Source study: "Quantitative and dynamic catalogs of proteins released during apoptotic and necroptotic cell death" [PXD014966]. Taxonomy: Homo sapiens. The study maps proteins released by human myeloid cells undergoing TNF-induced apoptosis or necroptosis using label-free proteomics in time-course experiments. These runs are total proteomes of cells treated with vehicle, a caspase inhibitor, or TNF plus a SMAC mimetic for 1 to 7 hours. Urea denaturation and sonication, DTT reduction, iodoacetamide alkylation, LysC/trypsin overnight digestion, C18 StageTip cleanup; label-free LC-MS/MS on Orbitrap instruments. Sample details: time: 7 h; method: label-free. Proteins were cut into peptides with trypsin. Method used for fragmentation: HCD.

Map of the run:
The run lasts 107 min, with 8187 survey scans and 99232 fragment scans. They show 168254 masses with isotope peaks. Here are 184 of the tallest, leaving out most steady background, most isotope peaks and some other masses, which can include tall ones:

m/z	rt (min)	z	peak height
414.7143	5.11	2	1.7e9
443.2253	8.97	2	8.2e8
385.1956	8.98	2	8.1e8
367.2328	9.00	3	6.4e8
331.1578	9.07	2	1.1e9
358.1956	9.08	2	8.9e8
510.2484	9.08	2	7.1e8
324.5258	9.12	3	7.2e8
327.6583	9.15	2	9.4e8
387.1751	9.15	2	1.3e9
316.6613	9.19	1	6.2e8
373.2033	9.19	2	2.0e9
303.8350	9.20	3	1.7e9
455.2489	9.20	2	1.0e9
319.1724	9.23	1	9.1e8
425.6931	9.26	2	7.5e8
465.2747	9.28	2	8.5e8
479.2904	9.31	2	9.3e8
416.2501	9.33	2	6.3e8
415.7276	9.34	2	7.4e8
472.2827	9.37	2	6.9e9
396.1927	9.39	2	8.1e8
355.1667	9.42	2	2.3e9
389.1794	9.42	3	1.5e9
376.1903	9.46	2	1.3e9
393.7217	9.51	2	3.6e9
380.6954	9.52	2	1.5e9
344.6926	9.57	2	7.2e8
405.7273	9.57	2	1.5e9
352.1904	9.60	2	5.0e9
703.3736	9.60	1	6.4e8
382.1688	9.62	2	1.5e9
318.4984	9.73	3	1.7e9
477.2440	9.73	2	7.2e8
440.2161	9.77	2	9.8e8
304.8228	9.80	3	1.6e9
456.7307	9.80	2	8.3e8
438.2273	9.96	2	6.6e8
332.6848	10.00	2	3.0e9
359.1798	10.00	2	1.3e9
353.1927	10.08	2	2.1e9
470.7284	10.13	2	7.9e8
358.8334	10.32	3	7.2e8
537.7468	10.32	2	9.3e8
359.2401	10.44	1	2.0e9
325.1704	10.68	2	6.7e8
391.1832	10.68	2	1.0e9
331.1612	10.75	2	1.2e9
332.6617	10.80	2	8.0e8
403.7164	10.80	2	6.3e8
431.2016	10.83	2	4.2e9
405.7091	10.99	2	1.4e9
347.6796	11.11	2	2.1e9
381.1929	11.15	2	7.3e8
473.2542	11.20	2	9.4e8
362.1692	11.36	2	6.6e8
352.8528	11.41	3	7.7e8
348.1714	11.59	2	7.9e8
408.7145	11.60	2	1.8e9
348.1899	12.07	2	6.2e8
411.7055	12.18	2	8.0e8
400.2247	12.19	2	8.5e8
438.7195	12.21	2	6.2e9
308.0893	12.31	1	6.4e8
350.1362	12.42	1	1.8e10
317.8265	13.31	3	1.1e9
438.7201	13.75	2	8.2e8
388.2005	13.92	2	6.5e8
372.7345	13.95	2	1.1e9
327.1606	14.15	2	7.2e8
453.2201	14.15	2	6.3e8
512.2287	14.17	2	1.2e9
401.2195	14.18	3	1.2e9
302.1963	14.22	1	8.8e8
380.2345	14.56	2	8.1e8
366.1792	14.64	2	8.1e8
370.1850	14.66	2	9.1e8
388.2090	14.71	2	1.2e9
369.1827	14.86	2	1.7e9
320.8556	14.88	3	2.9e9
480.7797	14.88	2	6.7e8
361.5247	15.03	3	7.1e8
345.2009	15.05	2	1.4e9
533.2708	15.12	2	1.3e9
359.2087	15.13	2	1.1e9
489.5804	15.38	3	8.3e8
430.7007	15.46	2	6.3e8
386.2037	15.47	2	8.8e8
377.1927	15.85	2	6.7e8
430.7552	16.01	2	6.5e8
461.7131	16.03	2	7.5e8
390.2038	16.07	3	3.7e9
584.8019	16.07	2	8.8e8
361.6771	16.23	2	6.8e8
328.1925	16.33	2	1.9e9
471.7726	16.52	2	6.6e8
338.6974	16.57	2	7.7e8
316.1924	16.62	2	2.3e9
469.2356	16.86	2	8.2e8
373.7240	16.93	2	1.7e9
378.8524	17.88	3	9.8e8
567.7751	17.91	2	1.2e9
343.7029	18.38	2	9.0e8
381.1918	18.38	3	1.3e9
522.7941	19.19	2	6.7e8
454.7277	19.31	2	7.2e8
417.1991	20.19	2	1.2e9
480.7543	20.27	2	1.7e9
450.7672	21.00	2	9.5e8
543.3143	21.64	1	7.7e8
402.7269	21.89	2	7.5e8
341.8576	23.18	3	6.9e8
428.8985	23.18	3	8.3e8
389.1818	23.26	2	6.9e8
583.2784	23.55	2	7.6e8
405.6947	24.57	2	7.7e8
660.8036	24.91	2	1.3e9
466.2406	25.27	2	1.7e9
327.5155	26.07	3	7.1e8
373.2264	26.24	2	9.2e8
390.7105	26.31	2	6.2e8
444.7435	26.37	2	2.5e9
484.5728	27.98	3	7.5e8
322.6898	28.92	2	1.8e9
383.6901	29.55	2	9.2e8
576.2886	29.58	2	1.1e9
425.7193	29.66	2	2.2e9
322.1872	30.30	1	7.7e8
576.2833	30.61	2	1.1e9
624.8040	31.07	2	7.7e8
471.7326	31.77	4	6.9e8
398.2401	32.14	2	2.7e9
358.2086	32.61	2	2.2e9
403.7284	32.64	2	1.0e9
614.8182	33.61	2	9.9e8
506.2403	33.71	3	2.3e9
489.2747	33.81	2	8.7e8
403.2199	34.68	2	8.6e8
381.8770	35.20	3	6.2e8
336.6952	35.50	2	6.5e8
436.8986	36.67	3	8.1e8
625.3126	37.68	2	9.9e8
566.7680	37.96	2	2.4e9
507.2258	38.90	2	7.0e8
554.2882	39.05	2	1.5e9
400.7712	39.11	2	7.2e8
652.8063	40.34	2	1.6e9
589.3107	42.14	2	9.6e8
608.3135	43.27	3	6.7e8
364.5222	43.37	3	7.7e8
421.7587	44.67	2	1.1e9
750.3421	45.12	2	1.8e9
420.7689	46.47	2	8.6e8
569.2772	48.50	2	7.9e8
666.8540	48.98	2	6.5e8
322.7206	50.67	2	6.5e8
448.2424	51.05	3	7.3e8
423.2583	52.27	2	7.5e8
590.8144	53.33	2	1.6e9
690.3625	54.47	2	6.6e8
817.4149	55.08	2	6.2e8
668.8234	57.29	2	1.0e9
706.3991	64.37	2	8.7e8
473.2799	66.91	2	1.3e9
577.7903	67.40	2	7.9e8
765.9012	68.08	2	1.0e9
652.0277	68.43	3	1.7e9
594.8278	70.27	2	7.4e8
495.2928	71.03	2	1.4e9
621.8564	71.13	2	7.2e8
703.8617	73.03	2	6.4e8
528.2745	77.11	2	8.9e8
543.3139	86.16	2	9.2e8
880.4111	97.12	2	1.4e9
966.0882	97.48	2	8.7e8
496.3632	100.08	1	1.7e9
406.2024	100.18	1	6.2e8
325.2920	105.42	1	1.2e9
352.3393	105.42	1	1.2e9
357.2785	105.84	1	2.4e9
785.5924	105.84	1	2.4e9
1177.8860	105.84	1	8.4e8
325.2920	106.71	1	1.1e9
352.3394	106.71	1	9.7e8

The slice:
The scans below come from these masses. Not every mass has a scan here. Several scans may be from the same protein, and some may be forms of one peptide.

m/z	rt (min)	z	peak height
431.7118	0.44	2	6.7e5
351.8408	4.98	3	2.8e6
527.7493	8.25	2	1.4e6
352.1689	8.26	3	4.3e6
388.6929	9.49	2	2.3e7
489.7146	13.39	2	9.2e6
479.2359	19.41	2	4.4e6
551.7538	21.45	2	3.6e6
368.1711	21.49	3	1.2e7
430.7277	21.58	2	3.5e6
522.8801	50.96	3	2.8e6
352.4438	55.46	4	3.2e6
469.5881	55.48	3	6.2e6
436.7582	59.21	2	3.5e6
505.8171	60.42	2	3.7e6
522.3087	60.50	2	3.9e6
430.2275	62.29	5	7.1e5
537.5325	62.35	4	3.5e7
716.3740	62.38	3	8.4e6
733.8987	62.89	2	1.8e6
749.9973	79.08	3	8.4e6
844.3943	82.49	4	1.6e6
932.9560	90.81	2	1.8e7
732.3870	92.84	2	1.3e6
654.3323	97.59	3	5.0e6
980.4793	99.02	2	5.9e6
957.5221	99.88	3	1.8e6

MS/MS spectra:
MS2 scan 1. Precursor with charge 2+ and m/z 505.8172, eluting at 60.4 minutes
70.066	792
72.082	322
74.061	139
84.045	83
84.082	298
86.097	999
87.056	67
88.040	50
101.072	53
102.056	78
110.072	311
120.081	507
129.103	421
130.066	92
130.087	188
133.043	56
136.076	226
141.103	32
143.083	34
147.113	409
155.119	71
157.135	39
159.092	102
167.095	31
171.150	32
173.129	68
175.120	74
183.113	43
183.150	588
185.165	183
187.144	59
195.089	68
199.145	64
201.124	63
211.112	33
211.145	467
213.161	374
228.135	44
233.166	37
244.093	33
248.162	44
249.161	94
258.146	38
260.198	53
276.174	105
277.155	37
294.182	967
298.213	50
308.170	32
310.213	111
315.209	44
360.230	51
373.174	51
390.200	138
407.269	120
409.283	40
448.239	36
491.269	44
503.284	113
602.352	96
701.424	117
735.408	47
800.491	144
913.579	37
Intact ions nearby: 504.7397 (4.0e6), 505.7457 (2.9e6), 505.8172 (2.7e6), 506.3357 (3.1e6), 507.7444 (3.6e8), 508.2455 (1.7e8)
Putative peptide: PLVVVINEK
Est. probability: 99%
Next best: nothing close
Source protein: UDP-N-acetylglucosamine transferase subunit ALG13 (ALG13, Q9NP73)
Peak labels: 147.113 y1, 390.200 y3, 503.284 y4, 602.352 y5, 701.424 y6, 800.491 y7, 913.579 y8, 211.145 b2, 310.213 b3, 409.283 b4, 129.103 y1-H2O, 130.087 y1-NH3, 258.146 y2-H2O, 373.174 y3-NH3, 183.150 a2, 171.150 internal VV-CO, 185.165 internal LV-CO, 199.145 internal VV, 213.161 internal LV, 228.135 internal IN, 244.093 internal NE, 298.213 internal VVV, 70.066 imm. P, 72.082 imm. V, 84.045 imm. E-H2O, 84.082 imm. K-NH3, 86.097 imm. L/I, 87.056 imm. N, 102.056 imm. E

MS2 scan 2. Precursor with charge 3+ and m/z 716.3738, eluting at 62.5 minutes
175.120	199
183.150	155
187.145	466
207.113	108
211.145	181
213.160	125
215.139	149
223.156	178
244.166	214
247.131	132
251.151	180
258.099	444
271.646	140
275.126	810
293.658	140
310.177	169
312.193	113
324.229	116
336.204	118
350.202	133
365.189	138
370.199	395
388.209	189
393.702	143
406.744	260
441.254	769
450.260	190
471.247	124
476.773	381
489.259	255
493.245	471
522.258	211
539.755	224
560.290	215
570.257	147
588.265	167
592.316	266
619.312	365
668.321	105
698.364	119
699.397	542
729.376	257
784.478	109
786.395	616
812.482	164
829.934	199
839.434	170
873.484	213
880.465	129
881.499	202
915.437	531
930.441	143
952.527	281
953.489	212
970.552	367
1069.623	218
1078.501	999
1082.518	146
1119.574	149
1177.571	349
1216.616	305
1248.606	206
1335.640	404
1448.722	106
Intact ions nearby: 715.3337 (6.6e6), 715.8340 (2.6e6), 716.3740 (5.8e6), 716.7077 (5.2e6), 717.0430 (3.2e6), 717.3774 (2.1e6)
Putative peptide: HHITPLLSAVYEGHVSC(cam)VK
Est. probability: 99%
Next best: nothing close
Source protein: Myotrophin (MTPN, P58546)
Peak labels: 493.245 y4, 592.316 y5, 729.376 y6, 365.189 y6^2+, 786.395 y7, 393.702 y7^2+, 915.437 y8, 1078.501 y9, 539.755 y9^2+, 1177.571 y10, 1248.606 y11, 1335.640 y12, 668.321 y12^2+, 1448.722 y13, 829.934 y15^2+, 880.465 y16^2+, 275.126 b2, 388.209 b3, 489.259 b4, 293.658 b5^2+, 699.397 b6, 350.202 b6^2+, 812.482 b7, 406.744 b7^2+, 450.260 b8^2+, 970.552 b9, 1069.623 b10, 370.199 b3-H2O, 471.247 b4-H2O, 881.499 b8-H2O, 441.254 b8-H2O^2+, 476.773 b9-H2O^2+, 247.131 a2, 183.150 internal PL-CO, 187.145 internal IT-CO, 211.145 internal PL, 215.139 internal IT, 223.156 internal HI-CO, 251.151 internal HI, 312.193 internal ITP, 324.229 internal PLL

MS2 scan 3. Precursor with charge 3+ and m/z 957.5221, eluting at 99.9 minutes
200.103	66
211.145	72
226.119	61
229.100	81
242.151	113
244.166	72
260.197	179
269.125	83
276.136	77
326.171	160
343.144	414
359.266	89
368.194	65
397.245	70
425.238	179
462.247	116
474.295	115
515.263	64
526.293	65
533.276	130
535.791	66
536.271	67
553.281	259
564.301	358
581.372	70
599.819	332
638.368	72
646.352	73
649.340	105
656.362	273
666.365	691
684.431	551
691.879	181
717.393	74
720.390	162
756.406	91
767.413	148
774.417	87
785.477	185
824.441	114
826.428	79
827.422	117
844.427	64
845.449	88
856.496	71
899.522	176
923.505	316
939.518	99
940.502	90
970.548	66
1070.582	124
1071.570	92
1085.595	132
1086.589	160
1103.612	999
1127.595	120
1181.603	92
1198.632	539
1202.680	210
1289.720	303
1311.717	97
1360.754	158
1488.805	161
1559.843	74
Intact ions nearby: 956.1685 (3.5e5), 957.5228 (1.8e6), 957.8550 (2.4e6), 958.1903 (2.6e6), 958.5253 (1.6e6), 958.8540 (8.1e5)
Putative peptide: PMNPLITGVFGAIAGAASVFGNTPLDVIK
Est. probability: 99%
Next best: nothing close
Source protein: Tricarboxylate transport protein, mitochondrial (SLC25A1, P53007)
Peak labels: 260.197 y2, 359.266 y3, 474.295 y4, 684.431 y6, 785.477 y7, 899.522 y8, 1103.612 y10, 1202.680 y11, 1289.720 y12, 1360.754 y13, 1488.805 y15, 1559.843 y16, 229.100 b2, 343.144 b3, 553.281 b5, 666.365 b6, 767.413 b7, 824.441 b8, 923.505 b9, 1070.582 b10, 1127.595 b11, 1198.632 b12, 1311.717 b13, 939.518 y9-NH3, 1085.595 y10-H2O, 1086.589 y10-NH3, 649.340 b6-NH3, 1181.603 b12-NH3, 638.368 a6, 200.103 internal AGA, 211.145 internal PL, 242.151 internal GAI, 276.136 internal FGA, 326.171 internal PLD, 425.238 internal PLDV

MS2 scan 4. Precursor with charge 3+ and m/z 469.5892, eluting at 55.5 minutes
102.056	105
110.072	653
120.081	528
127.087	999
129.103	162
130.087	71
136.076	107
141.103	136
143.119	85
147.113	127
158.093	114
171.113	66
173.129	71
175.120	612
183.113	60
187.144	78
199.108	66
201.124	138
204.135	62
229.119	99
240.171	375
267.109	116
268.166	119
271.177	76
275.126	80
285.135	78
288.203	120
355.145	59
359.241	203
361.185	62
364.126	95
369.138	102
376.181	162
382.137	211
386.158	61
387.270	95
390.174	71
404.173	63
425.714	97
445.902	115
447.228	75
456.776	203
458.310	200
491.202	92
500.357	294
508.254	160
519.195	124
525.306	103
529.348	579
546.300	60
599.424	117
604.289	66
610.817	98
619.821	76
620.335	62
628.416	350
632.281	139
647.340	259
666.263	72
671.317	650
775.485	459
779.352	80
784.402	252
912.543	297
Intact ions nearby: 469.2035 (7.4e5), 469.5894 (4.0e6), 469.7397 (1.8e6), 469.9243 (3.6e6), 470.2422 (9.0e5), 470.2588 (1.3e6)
Putative peptide: IDEHHFVAVALR
Est. probability: 99%
Next best: nothing close
Source protein: L-aminoadipate-semialdehyde dehydrogenase-phosphopantetheinyl transferase (AASDHPPT, Q9NRN7)
Peak labels: 175.120 y1, 288.203 y2, 359.241 y3, 458.310 y4, 529.348 y5, 628.416 y6, 775.485 y7, 912.543 y8, 456.776 y8^2+, 525.306 y9^2+, 647.340 y11^2+, 229.119 b2, 632.281 b5, 779.352 b6, 390.174 b6^2+, 158.093 y1-NH3, 271.177 y2-NH3, 201.124 a2, 604.289 a5, 143.119 internal VA-CO, 171.113 internal VA, 267.109 internal EH, 275.126 internal HH, 285.135 internal HF, 364.126 internal DEH-H2O, 382.137 internal DEH, 519.195 internal DEHH, 102.056 imm. E, 110.072 imm. H, 120.081 imm. F

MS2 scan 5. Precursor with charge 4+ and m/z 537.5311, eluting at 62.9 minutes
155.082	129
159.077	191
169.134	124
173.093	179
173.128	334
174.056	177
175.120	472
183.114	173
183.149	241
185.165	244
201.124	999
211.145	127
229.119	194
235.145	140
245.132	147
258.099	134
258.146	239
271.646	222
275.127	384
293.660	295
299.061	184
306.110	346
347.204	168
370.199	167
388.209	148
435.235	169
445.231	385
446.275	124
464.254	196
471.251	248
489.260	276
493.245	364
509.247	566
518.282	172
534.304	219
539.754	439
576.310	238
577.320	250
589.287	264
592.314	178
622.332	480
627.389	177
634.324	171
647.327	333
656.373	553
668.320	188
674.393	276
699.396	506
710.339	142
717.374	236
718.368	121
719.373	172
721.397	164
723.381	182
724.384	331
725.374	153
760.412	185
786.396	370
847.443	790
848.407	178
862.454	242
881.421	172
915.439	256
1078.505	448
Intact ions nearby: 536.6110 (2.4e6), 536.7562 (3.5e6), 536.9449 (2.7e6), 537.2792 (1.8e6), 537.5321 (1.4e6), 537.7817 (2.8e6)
The same neutral mass as scan 2, in a different charge state and at about the same time. Recurring here: that scan's b6, y4, y5, y7, y8, y9, y9^2+ and y12^2+.
Putative peptide: HHITPLLSAVYEGHVSC(cam)VK
Est. probability: 99%
Next best: nothing close
Source protein: Myotrophin (MTPN, P58546)
Peak labels: 493.245 y4, 592.314 y5, 786.396 y7, 915.439 y8, 1078.505 y9, 539.754 y9^2+, 589.287 y10^2+, 668.320 y12^2+, 275.127 b2, 388.209 b3, 489.260 b4, 245.132 b4^2+, 293.660 b5^2+, 699.396 b6, 370.199 b3-H2O, 471.251 b4-H2O, 862.454 b16-H2O^2+, 258.146 internal SAV

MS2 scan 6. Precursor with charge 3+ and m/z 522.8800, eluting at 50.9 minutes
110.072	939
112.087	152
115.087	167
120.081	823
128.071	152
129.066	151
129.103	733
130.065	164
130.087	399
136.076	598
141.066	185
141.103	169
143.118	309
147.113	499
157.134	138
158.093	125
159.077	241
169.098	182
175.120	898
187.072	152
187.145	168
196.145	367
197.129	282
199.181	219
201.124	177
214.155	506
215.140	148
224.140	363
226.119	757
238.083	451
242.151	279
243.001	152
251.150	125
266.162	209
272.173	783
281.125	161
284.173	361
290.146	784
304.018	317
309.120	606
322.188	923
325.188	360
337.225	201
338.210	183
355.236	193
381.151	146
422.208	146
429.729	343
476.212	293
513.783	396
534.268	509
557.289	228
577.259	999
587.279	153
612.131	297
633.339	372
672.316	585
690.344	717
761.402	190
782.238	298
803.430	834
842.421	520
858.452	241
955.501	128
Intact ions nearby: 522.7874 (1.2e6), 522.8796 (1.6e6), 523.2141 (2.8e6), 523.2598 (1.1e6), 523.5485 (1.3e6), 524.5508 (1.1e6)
Putative peptide: EM(ox)NPALGIDC(cam)LHK and an iron(III) ion in place of three protons (+52.911 Da), position not fixed by the fragments
Est. probability: 90%
Next best: nothing close
Source protein: T-complex protein 1 subunit epsilon (CCT5, P48643)
Peak labels: 147.113 y1, 284.173 y2, 557.289 y4, 672.316 y5, 842.421 y7, 955.501 y8, 612.131 b5, 782.238 b7, 129.103 y1-H2O, 130.087 y1-NH3, 266.162 y2-H2O, 110.072 imm. H

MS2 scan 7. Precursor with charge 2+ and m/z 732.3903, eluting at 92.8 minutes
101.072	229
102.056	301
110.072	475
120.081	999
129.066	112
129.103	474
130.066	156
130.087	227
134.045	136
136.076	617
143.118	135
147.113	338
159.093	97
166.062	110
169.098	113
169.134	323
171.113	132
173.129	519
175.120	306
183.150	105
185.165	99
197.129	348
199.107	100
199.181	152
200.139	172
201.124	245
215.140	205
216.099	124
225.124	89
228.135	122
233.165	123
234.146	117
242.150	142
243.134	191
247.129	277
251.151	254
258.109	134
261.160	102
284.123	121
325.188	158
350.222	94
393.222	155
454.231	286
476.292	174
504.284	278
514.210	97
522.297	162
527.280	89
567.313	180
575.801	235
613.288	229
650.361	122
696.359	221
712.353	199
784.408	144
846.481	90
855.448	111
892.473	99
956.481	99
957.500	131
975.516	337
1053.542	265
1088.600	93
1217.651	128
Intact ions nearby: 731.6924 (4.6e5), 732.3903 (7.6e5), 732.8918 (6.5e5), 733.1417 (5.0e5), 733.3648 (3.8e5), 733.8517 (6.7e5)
Putative peptide: EPVPVPVQEIEID
Est. probability: 90%
Next best: nothing close
Source protein: NudC domain-containing protein 3 (NUDCD3, Q8IVD9)
Peak labels: 134.045 y1, 247.129 y2, 522.297 b5, 846.481 b8, 975.516 b9, 1088.600 b10, 1217.651 b11, 504.284 b5-H2O, 957.500 b9-H2O, 102.056 a1, 199.107 a2, 101.072 imm. Q

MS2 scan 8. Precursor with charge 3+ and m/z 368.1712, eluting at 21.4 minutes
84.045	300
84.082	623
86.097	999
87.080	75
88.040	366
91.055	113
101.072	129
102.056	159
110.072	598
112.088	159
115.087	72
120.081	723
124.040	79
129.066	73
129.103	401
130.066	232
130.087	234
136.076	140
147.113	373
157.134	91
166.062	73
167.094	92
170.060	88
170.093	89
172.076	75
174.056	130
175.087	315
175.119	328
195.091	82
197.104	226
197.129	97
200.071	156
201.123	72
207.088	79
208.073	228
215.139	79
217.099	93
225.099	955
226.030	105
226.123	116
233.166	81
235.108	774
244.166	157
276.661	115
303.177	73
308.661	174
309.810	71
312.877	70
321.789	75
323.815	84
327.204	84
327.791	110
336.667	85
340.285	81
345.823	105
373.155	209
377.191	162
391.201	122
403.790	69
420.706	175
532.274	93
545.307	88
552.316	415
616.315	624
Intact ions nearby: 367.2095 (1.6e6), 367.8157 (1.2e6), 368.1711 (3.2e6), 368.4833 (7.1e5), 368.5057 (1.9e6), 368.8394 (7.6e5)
Putative peptide: DFSHPQM(ox)PK
Est. probability: 99%
Next best: nothing close
Source protein: T-complex protein 1 subunit epsilon (CCT5, P48643)
Peak labels: 147.113 y1, 244.166 y2, 391.201 y3, 616.315 y5, 308.661 y5^2+, 377.191 y6^2+, 420.706 y7^2+, 129.103 y1-H2O, 130.087 y1-NH3, 327.204 y3-CH4SO, 552.316 y5-CH4SO, 276.661 y5-CH4SO^2+, 88.040 a1, 235.108 a2, 373.155 internal PQM(ox), 84.045 imm. Q-NH3, 84.082 imm. K-NH3, 101.072 imm. Q, 110.072 imm. H, 120.081 imm. F

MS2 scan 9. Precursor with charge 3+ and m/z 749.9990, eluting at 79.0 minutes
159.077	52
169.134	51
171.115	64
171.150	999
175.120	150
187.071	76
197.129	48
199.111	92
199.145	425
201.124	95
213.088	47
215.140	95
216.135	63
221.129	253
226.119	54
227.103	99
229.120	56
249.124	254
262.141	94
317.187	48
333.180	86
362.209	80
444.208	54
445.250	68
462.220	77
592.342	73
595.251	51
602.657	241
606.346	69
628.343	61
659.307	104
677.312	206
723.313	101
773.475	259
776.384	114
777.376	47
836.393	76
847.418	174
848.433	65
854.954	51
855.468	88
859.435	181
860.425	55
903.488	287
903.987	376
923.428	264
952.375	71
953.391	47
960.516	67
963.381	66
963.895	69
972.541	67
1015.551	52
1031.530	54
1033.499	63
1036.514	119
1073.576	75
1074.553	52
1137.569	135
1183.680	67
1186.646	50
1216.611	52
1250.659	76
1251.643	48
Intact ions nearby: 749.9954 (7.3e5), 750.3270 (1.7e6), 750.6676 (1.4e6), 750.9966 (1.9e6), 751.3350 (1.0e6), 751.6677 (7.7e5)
Putative peptide: VVYGGGAAEISC(cam)ALAVSQEADK and an iron(III) ion in place of three protons (+52.911 Da), position not fixed by the fragments
Est. probability: 40%
Next best: something unlisted (60%)
Source protein: T-complex protein 1 subunit epsilon (CCT5, P48643), if the peptide is right
Peak labels: 262.141 y2, 333.180 y3, 462.220 y4, 677.312 y6, 776.384 y7, 847.418 y8, 960.516 y9, 1031.530 y10, 199.145 b2, 362.209 b3, 444.208 y4-H2O, 659.307 y6-H2O, 952.375 b10-H2O, 171.150 a2

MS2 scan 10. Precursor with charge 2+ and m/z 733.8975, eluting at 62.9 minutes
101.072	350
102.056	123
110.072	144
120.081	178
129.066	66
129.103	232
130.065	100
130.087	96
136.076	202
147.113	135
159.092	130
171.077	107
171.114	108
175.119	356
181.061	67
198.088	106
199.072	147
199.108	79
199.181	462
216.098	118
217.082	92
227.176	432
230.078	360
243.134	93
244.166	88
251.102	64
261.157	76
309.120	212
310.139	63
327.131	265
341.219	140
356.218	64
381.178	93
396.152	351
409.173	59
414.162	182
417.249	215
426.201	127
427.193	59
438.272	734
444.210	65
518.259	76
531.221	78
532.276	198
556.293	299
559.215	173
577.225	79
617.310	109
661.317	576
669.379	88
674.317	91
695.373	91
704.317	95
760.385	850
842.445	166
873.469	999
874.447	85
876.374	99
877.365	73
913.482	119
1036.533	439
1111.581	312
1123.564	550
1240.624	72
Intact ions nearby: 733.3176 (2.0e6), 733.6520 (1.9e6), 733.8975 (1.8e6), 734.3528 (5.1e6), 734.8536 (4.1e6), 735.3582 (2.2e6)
Putative peptide: ILEPTAFQEPPPK
Est. probability: 99%
Next best: nothing close
Source protein: Protein-tyrosine kinase 2-beta (PTK2B, Q14289)
Peak labels: 147.113 y1, 244.166 y2, 341.219 y3, 438.272 y4, 695.373 y6, 842.445 y7, 913.482 y8, 1111.581 y10, 556.293 y10^2+, 1240.624 y11, 227.176 b2, 356.218 b3, 129.103 y1-H2O, 130.087 y1-NH3, 199.181 a2, 674.317 internal PTAFQE, 101.072 imm. Q, 102.056 imm. E, 120.081 imm. F

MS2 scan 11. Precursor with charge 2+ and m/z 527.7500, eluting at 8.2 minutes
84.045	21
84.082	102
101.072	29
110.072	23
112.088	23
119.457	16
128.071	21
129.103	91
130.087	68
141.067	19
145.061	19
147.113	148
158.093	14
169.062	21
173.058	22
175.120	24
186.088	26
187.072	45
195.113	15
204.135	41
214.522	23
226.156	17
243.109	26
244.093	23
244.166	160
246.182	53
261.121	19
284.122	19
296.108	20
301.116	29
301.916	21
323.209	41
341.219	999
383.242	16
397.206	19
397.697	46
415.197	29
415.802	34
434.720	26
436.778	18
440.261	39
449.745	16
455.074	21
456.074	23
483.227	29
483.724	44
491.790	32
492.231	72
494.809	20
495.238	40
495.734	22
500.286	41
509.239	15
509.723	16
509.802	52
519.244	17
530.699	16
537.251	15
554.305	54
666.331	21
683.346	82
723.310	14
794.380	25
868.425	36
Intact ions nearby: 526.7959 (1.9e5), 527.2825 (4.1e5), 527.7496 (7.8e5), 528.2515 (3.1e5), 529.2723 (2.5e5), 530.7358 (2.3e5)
Putative peptide: AN(deam)GQENGHVK
Est. probability: 99%
Next best: nothing close
Source protein: Myristoylated alanine-rich C-kinase substrate (MARCKS, P29966) (or a close relative)
Peak labels: 147.113 y1, 246.182 y2, 383.242 y3, 440.261 y4, 554.305 y5, 683.346 y6, 868.425 y8, 434.720 y8^2+, 492.231 y9^2+, 187.072 b2, 244.093 b3, 129.103 y1-H2O, 130.087 y1-NH3, 666.331 y6-NH3, 794.380 y7-NH3, 397.206 y7-H2O^2+, 397.697 y7-NH3^2+, 483.227 y9-H2O^2+, 483.724 y9-NH3^2+, 169.062 b2-H2O, 519.244 p-NH3^2+, 301.116 internal N(deam)GQ, 84.045 imm. E-H2O, 84.082 imm. K-NH3, 101.072 imm. Q, 110.072 imm. H

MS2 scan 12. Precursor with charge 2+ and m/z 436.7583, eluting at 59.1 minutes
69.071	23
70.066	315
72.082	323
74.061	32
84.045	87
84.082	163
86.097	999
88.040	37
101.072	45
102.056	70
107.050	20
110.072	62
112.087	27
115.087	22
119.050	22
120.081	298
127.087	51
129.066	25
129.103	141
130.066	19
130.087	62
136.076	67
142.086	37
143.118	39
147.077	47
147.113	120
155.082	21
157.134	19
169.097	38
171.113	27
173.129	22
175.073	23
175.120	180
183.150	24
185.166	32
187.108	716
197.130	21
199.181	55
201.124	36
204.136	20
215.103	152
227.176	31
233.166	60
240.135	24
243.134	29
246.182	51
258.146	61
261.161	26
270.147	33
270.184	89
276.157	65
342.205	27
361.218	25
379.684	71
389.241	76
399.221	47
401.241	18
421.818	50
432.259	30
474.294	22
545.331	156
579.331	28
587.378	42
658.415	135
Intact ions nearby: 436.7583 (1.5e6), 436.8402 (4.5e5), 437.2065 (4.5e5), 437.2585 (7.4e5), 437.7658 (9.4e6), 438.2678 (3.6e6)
Putative peptide: DVIGVLEK
Est. probability: 98%
Next best: nothing close
Source protein: Protein-tyrosine kinase 2-beta (PTK2B, Q14289)
Peak labels: 147.113 y1, 276.157 y2, 389.241 y3, 545.331 y5, 658.415 y6, 215.103 b2, 129.103 y1-H2O, 130.087 y1-NH3, 258.146 y2-H2O, 88.040 a1, 187.108 a2, 143.118 internal IG-CO, 171.113 internal IG, 243.134 internal LE, 270.184 internal VIG, 342.205 internal VLE, 72.082 imm. V, 84.045 imm. E-H2O, 84.082 imm. K-NH3, 86.097 imm. L/I, 102.056 imm. E

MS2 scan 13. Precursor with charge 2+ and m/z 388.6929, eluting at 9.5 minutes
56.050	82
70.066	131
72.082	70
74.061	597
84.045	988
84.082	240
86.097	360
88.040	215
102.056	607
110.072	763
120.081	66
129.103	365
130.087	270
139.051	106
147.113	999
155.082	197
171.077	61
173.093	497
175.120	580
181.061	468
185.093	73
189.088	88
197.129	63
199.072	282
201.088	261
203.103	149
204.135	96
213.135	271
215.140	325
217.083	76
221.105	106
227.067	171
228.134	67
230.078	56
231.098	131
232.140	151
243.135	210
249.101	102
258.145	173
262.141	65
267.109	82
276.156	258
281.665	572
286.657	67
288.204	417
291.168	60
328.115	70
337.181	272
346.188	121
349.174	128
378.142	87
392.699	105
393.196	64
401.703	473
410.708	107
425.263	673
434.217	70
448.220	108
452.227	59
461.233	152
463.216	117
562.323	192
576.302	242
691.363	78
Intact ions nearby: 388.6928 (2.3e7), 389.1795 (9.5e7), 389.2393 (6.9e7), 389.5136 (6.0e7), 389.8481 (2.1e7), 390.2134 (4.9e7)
Putative peptide: AELNSDK
Est. probability: 99%
Next best: nothing close
Source protein: AP-1 complex subunit beta-1 (AP1B1, Q10567)
Peak labels: 147.113 y1, 262.141 y2, 349.174 y3, 463.216 y4, 576.302 y5, 201.088 b2, 129.103 y1-H2O, 130.087 y1-NH3, 173.093 a2, 84.045 imm. E-H2O, 84.082 imm. K-NH3, 86.097 imm. L/I, 88.040 imm. D, 102.056 imm. E

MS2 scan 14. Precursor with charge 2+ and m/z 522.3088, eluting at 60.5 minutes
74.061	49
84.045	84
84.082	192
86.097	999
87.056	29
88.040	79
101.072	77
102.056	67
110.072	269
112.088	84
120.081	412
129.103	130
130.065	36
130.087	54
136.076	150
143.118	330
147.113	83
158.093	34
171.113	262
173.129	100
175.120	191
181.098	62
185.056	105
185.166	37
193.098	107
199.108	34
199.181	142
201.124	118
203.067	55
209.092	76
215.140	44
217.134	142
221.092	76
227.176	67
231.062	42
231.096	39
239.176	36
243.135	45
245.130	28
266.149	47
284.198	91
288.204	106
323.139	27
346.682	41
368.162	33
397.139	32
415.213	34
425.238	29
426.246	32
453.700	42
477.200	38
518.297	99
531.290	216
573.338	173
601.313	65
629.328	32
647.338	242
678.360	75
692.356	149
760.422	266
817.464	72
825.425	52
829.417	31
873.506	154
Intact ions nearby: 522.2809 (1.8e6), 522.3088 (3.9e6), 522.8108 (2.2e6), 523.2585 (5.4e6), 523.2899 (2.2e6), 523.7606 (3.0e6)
Putative peptide: AVILETELR
Est. probability: 99%
Next best: nothing close
Source protein: Glucocorticoid modulatory element-binding protein 1 (GMEB1, Q9Y692)
Peak labels: 175.120 y1, 288.204 y2, 518.297 y4, 647.338 y5, 760.422 y6, 873.506 y7, 171.113 b2, 284.198 b3, 158.093 y1-NH3, 629.328 y5-H2O, 143.118 a2, 74.061 imm. T, 84.045 imm. E-H2O, 86.097 imm. L/I, 102.056 imm. E, 112.088 imm. R-NH3
Probably mixed in: GYFFPTSAR [z=2] - 221.092 b2, 368.162 b3, 531.290 y5, 678.360 y6, 825.425 y7

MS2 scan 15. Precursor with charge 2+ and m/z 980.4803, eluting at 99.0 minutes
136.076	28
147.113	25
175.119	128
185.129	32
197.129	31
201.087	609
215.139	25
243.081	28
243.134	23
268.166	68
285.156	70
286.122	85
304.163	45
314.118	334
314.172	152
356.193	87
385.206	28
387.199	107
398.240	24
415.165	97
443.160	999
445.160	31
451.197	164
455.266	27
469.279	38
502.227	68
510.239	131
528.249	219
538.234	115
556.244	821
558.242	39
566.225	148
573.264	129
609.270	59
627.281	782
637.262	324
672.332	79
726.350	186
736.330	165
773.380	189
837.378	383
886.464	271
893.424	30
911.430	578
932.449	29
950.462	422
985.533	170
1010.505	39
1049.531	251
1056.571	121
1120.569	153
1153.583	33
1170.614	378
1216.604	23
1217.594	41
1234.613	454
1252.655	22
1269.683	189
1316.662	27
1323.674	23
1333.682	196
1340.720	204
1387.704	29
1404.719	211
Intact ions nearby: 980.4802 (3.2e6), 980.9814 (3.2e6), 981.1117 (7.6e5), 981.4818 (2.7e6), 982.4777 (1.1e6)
Putative peptide: (pyro)-QMAEIAVNAVLTVADM(ox)ER
Est. probability: 99%
Next best: nothing close
Source protein: T-complex protein 1 subunit epsilon (CCT5, P48643)
Peak labels: 175.119 y1, 304.163 y2, 451.197 y3, 566.225 y4, 637.262 y5, 736.330 y6, 837.378 y7, 950.462 y8, 1049.531 y9, 1120.569 y10, 1234.613 y11, 1333.682 y12, 1404.719 y13, 243.081 b2, 314.118 b3, 443.160 b4, 556.244 b5, 627.281 b6, 726.350 b7, 911.430 b9, 1010.505 b10, 387.199 y3-CH4SO, 502.227 y4-CH4SO, 573.264 y5-CH4SO, 672.332 y6-CH4SO, 773.380 y7-CH4SO, 886.464 y8-CH4SO, 932.449 y8-H2O, 985.533 y9-CH4SO, 1056.571 y10-CH4SO, 1170.614 y11-CH4SO, 1216.604 y11-H2O, 1217.594 y11-NH3, 1269.683 y12-CH4SO, 1316.662 y12-NH3, 1340.720 y13-CH4SO, 538.234 b5-H2O, 609.270 b6-H2O, 893.424 b9-H2O, 286.122 a3, 415.165 a4, 528.249 a5, 185.129 internal IA, 197.129 internal LT-H2O, 201.087 internal AE, 215.139 internal LT, 243.134 internal EI, 285.156 internal AVN, 314.172 internal AEI, 356.193 internal AVNA, 385.206 internal AEIA, 398.240 internal IAVN

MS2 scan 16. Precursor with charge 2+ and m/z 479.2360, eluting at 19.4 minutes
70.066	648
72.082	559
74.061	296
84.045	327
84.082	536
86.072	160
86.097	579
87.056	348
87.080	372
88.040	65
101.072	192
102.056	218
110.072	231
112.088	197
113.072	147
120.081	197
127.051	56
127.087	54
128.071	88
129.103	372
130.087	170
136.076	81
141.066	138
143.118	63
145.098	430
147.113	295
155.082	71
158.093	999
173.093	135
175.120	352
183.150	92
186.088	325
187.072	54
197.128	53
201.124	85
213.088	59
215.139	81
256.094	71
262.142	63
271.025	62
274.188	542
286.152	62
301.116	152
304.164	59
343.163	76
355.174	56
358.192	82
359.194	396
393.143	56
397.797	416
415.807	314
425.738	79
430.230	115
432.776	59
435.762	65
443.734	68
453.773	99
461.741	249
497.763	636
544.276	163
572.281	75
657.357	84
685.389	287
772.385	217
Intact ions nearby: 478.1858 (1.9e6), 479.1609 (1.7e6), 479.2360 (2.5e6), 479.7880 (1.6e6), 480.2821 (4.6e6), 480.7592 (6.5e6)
Putative peptide: (cam)-GADINAPDK
Est. probability: 70%
Next best: something unlisted (30%)
Source protein: Myotrophin (MTPN, P58546), if the peptide is right
Peak labels: 147.113 y1, 262.142 y2, 359.194 y3, 430.230 y4, 544.276 y5, 657.357 y6, 772.385 y7, 186.088 b2, 301.116 b3, 129.103 y1-H2O, 130.087 y1-NH3, 87.056 a1, 158.093 a2, 343.163 internal DIN, 70.066 imm. P, 84.082 imm. K-NH3, 86.097 imm. L/I, 88.040 imm. D

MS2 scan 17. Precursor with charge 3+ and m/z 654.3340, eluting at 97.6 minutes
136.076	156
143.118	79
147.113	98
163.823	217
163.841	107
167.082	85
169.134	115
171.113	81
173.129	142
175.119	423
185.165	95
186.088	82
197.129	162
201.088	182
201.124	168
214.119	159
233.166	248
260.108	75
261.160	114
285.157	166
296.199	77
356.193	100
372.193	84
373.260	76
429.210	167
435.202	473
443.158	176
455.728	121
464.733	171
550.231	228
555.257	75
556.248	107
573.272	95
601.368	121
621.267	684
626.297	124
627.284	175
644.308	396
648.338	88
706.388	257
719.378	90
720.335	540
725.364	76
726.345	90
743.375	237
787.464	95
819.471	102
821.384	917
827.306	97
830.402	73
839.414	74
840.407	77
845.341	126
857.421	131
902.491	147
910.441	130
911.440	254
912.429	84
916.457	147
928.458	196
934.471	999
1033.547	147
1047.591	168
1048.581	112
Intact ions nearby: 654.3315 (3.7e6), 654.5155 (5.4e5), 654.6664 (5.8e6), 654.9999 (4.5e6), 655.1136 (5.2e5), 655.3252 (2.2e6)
Putative peptide: QMAEIAVNAVLTVADMER
Est. probability: 99%
Next best: nothing close
Source protein: T-complex protein 1 subunit epsilon (CCT5, P48643)
Peak labels: 175.119 y1, 435.202 y3, 550.231 y4, 621.267 y5, 720.335 y6, 821.384 y7, 934.471 y8, 1033.547 y9, 260.108 b2, 573.272 b5, 644.308 b6, 743.375 b7, 857.421 b8, 928.458 b9, 916.457 y8-H2O, 443.158 b4-NH3, 555.257 b5-H2O, 556.248 b5-NH3, 626.297 b6-H2O, 627.284 b6-NH3, 725.364 b7-H2O, 726.345 b7-NH3, 839.414 b8-H2O, 910.441 b9-H2O, 911.440 b9-NH3, 648.338 p-H2O^3+, 143.118 internal AV-CO, 171.113 internal AV, 173.129 internal TV-CO, 186.088 internal NA, 201.088 internal AE, 201.124 internal TV, 214.119 internal VN, 285.157 internal AVN, 356.193 internal AVNA

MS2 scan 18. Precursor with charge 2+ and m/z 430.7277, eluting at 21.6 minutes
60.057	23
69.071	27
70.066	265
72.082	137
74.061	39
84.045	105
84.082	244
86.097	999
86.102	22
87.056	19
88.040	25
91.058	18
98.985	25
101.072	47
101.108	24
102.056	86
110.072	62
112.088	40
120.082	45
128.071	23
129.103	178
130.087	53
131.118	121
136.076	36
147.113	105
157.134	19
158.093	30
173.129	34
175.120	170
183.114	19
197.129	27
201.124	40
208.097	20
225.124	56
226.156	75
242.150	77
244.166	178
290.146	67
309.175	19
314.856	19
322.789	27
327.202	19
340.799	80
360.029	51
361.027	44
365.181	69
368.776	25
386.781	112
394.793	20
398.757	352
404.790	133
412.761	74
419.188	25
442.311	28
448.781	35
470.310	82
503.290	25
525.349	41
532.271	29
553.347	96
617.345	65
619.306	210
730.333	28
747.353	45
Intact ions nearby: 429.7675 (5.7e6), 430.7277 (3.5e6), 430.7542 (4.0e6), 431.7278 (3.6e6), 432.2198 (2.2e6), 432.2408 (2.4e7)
Putative peptide: IQSLEDR
Est. probability: 99%
Next best: nothing close
Source protein: EMILIN-2 (EMILIN2, Q9BXX0)
Peak labels: 175.120 y1, 290.146 y2, 419.188 y3, 532.271 y4, 619.306 y5, 747.353 y6, 242.150 b2, 158.093 y1-NH3, 730.333 y6-NH3, 365.181 y6-H2O^2+, 225.124 b2-NH3, 84.045 imm. E-H2O, 86.097 imm. L/I, 88.040 imm. D, 101.072 imm. Q, 102.056 imm. E, 112.088 imm. R-NH3

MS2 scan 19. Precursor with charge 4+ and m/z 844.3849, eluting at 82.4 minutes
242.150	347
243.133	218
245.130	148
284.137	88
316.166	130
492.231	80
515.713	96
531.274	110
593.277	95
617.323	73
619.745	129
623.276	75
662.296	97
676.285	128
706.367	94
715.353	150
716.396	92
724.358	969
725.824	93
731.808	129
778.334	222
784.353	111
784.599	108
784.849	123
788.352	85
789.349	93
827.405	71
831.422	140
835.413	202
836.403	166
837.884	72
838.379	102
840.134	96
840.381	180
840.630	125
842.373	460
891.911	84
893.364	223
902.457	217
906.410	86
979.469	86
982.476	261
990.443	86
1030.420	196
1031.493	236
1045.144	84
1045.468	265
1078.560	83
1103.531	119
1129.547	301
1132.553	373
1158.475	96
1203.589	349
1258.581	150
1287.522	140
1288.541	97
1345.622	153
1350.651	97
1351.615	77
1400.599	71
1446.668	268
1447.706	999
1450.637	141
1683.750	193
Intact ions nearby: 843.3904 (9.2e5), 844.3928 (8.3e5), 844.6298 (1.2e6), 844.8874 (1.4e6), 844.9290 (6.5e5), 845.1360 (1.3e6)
Putative peptide: QLPC(cam)NHLFHDGC(cam)IVPWLEQHDSC(cam)PVC(cam)R
Est. probability: 90%
Next best: nothing close
Source protein: E3 ubiquitin-protein ligase RNF126 (RNF126, Q9BV68)
Peak labels: 531.274 y4, 778.334 y6, 893.364 y7, 1030.420 y8, 515.713 y8^2+, 1158.475 y9, 1287.522 y10, 1400.599 y11, 1683.750 y13, 842.373 y13^2+, 891.911 y14^2+, 1045.144 y25^3+, 242.150 b2, 784.849 y12-H2O^2+, 1129.547 b9-H2O, 623.276 b10-NH3^2+, 731.808 b12-NH3^2+, 788.352 b13-NH3^2+, 837.884 b14-NH3^2+, 840.134 p-NH3^4+, 838.379 b14-NH3^2+ isotope, 840.381 p-NH3^4+ isotope, 840.630 p-NH3^4+ 2nd isotope

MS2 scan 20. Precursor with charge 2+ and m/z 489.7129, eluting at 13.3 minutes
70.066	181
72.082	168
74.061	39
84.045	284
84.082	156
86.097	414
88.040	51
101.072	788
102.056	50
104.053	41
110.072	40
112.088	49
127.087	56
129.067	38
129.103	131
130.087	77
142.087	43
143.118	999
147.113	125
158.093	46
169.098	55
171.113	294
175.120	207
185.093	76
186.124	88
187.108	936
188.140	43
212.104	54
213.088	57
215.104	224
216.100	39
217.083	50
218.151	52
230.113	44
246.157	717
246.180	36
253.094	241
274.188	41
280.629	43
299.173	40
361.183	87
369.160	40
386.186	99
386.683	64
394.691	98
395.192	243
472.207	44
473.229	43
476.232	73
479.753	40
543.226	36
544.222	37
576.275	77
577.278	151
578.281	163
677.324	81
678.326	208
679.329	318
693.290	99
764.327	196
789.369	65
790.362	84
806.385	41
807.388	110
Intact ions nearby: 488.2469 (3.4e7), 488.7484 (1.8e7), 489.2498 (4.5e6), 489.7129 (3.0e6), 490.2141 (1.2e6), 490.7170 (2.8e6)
Putative peptide: DVAGC(cam)EEAK
Est. probability: 99%
Next best: nothing close
Source protein: Mitochondrial inner membrane m-AAA protease component AFG3L2 (AFG3L2, Q9Y4W6)
Peak labels: 147.113 y1, 218.151 y2, 476.232 y4, 693.290 y6, 764.327 y7, 215.104 b2, 129.103 y1-H2O, 130.087 y1-NH3, 88.040 a1, 187.108 a2, 72.082 imm. V, 84.045 imm. E-H2O, 84.082 imm. K-NH3, 102.056 imm. E

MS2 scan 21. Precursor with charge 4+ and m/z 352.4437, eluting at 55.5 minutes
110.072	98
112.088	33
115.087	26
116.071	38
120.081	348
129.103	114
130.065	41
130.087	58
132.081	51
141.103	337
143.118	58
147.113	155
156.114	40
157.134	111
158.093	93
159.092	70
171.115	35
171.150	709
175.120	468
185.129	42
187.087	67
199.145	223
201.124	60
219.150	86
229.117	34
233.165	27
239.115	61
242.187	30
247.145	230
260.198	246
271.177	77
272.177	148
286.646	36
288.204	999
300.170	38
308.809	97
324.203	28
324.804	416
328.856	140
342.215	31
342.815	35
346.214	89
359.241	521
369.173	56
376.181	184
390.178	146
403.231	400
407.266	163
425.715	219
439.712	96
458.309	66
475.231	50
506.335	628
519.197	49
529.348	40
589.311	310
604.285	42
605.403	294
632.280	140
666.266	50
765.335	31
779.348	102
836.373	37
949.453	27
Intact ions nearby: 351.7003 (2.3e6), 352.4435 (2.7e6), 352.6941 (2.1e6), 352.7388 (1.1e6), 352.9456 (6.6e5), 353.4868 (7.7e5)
Same neutral mass as scan 4, in a different charge state and at about the same time. The peaks in common include scan 4's b5, b6, b6^2+, y1, y2, y3, y4 and y5.
Putative peptide: IDEHHFVAVALR
Est. probability: 99%
Next best: nothing close
Source protein: L-aminoadipate-semialdehyde dehydrogenase-phosphopantetheinyl transferase (AASDHPPT, Q9NRN7)
Peak labels: 175.120 y1, 288.204 y2, 359.241 y3, 458.309 y4, 529.348 y5, 229.117 b2, 632.280 b5, 779.348 b6, 390.178 b6^2+, 439.712 b7^2+, 949.453 b8, 475.231 b8^2+, 158.093 y1-NH3, 271.177 y2-NH3, 342.215 y3-NH3, 201.124 a2, 604.285 a5, 519.197 internal DEHH, 110.072 imm. H, 112.088 imm. R-NH3, 120.081 imm. F

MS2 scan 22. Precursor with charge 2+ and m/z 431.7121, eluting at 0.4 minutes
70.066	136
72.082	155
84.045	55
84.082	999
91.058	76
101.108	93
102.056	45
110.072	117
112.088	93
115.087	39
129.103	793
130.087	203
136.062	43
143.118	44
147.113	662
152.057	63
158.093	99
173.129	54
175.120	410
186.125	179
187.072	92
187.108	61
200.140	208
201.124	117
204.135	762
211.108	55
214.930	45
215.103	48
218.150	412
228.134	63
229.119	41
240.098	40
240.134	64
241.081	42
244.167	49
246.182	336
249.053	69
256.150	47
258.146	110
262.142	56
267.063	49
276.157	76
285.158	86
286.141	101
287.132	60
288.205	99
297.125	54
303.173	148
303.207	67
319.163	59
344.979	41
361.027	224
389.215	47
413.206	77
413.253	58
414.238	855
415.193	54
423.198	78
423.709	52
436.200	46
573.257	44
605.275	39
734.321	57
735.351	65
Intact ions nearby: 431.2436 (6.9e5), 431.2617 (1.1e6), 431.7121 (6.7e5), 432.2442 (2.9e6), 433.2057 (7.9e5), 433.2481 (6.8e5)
Putative peptide: KEEEEAK
Est. probability: 90%
Next best: nothing close
Source protein: NudC domain-containing protein 3 (NUDCD3, Q8IVD9) (or a close relative)
Peak labels: 147.113 y1, 218.150 y2, 605.275 y5, 734.321 y6, 258.146 b2, 129.103 y1-H2O, 130.087 y1-NH3, 200.140 y2-H2O, 201.124 y2-NH3, 240.134 b2-H2O, 101.108 a1, 423.198 p-NH3^2+, 84.045 imm. E-H2O, 84.082 imm. K-NH3, 102.056 imm. E

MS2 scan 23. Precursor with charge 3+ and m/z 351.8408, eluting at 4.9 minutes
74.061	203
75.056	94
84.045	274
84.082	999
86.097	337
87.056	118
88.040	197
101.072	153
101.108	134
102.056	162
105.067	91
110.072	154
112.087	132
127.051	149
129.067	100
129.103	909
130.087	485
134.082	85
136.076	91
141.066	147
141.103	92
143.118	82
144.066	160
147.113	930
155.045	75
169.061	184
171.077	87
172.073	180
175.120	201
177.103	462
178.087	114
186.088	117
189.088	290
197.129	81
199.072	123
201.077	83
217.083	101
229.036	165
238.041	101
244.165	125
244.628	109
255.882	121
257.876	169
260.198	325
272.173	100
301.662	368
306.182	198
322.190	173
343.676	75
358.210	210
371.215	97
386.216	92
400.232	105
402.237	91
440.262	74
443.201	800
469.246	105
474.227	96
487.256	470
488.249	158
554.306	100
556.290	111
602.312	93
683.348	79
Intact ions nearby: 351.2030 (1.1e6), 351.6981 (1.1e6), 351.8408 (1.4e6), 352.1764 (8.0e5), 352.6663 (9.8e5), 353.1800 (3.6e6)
Compared with scan 11, this peptide measures about 0.98 Da lighter. The peaks in common include scan 11's y1, y4, y5 and y6. Moved by the same mass: that scan's b2 to 186.088.
Putative peptide: ANGQENGHVK
Est. probability: 98%
Next best: nothing close
Source protein: Myristoylated alanine-rich C-kinase substrate (MARCKS, P29966) (or a close relative)
Peak labels: 147.113 y1, 74.061 y1^2+, 440.262 y4, 554.306 y5, 683.348 y6, 186.088 b2, 129.103 y1-H2O, 130.087 y1-NH3, 169.061 b2-NH3, 84.045 imm. E-H2O, 84.082 imm. K-NH3, 87.056 imm. N, 101.072 imm. Q, 101.108 imm. K, 102.056 imm. E, 110.072 imm. H

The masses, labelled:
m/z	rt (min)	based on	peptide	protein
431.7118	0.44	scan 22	KEEEEAK	NUDCD3 (or a close relative)
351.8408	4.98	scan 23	ANGQENGHVK	MARCKS (or a close relative)
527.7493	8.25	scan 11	AN(deam)GQENGHVK	MARCKS (or a close relative)
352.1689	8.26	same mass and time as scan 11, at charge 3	AN(deam)GQENGHVK	MARCKS (or a close relative)
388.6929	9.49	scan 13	AELNSDK	AP1B1
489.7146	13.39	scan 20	DVAGC(cam)EEAK	AFG3L2
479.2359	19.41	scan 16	(cam)-GADINAPDK (uncertain)	MTPN, if the peptide is right
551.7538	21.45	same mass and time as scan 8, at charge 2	DFSHPQM(ox)PK	CCT5
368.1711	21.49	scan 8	DFSHPQM(ox)PK	CCT5
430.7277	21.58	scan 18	IQSLEDR	EMILIN2
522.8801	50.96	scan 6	EM(ox)NPALGIDC(cam)LHK plus an iron(III) ion in place of three protons (+52.911 Da), site not determined	CCT5
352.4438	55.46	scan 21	IDEHHFVAVALR	AASDHPPT
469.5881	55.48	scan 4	IDEHHFVAVALR	AASDHPPT
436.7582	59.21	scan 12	DVIGVLEK	PTK2B
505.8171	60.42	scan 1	PLVVVINEK	ALG13
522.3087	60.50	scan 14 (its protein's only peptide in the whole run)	AVILETELR	GMEB1 (rests on one peptide)
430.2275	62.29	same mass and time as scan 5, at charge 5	HHITPLLSAVYEGHVSC(cam)VK	MTPN
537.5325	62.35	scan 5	HHITPLLSAVYEGHVSC(cam)VK	MTPN
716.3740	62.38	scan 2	HHITPLLSAVYEGHVSC(cam)VK	MTPN
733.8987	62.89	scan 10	ILEPTAFQEPPPK	PTK2B
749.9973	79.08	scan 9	VVYGGGAAEISC(cam)ALAVSQEADK and an iron(III) ion in place of three protons (+52.911 Da), position not fixed by the fragments (only a guess)	CCT5, if the peptide is right
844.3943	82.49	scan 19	QLPC(cam)NHLFHDGC(cam)IVPWLEQHDSC(cam)PVC(cam)R	RNF126
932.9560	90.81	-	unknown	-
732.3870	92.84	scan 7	EPVPVPVQEIEID	NUDCD3
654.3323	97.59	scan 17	QMAEIAVNAVLTVADMER	CCT5
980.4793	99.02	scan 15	(pyro)-QMAEIAVNAVLTVADM(ox)ER	CCT5
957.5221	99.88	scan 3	PMNPLITGVFGAIAGAASVFGNTPLDVIK	SLC25A1

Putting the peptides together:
- Scans 6, 8, 15 and 17: 3 peptides of T-complex protein 1 subunit epsilon (CCT5, P48643). These scans cover residues 184-201, 233-241 and 484-496 of its 541 residues. Scan 9 may belong here too.
- Scans 7 and 22: 2 peptides of NudC domain-containing protein 3 (NUDCD3, Q8IVD9). These scans cover residues 91-97 and 107-119 of its 361 residues. 1 of the peptides could also come from a close relative.
- Scans 10 and 12: 2 peptides of Protein-tyrosine kinase 2-beta (PTK2B, Q14289). These scans cover residues 633-640 and 704-716 of its 1009 residues.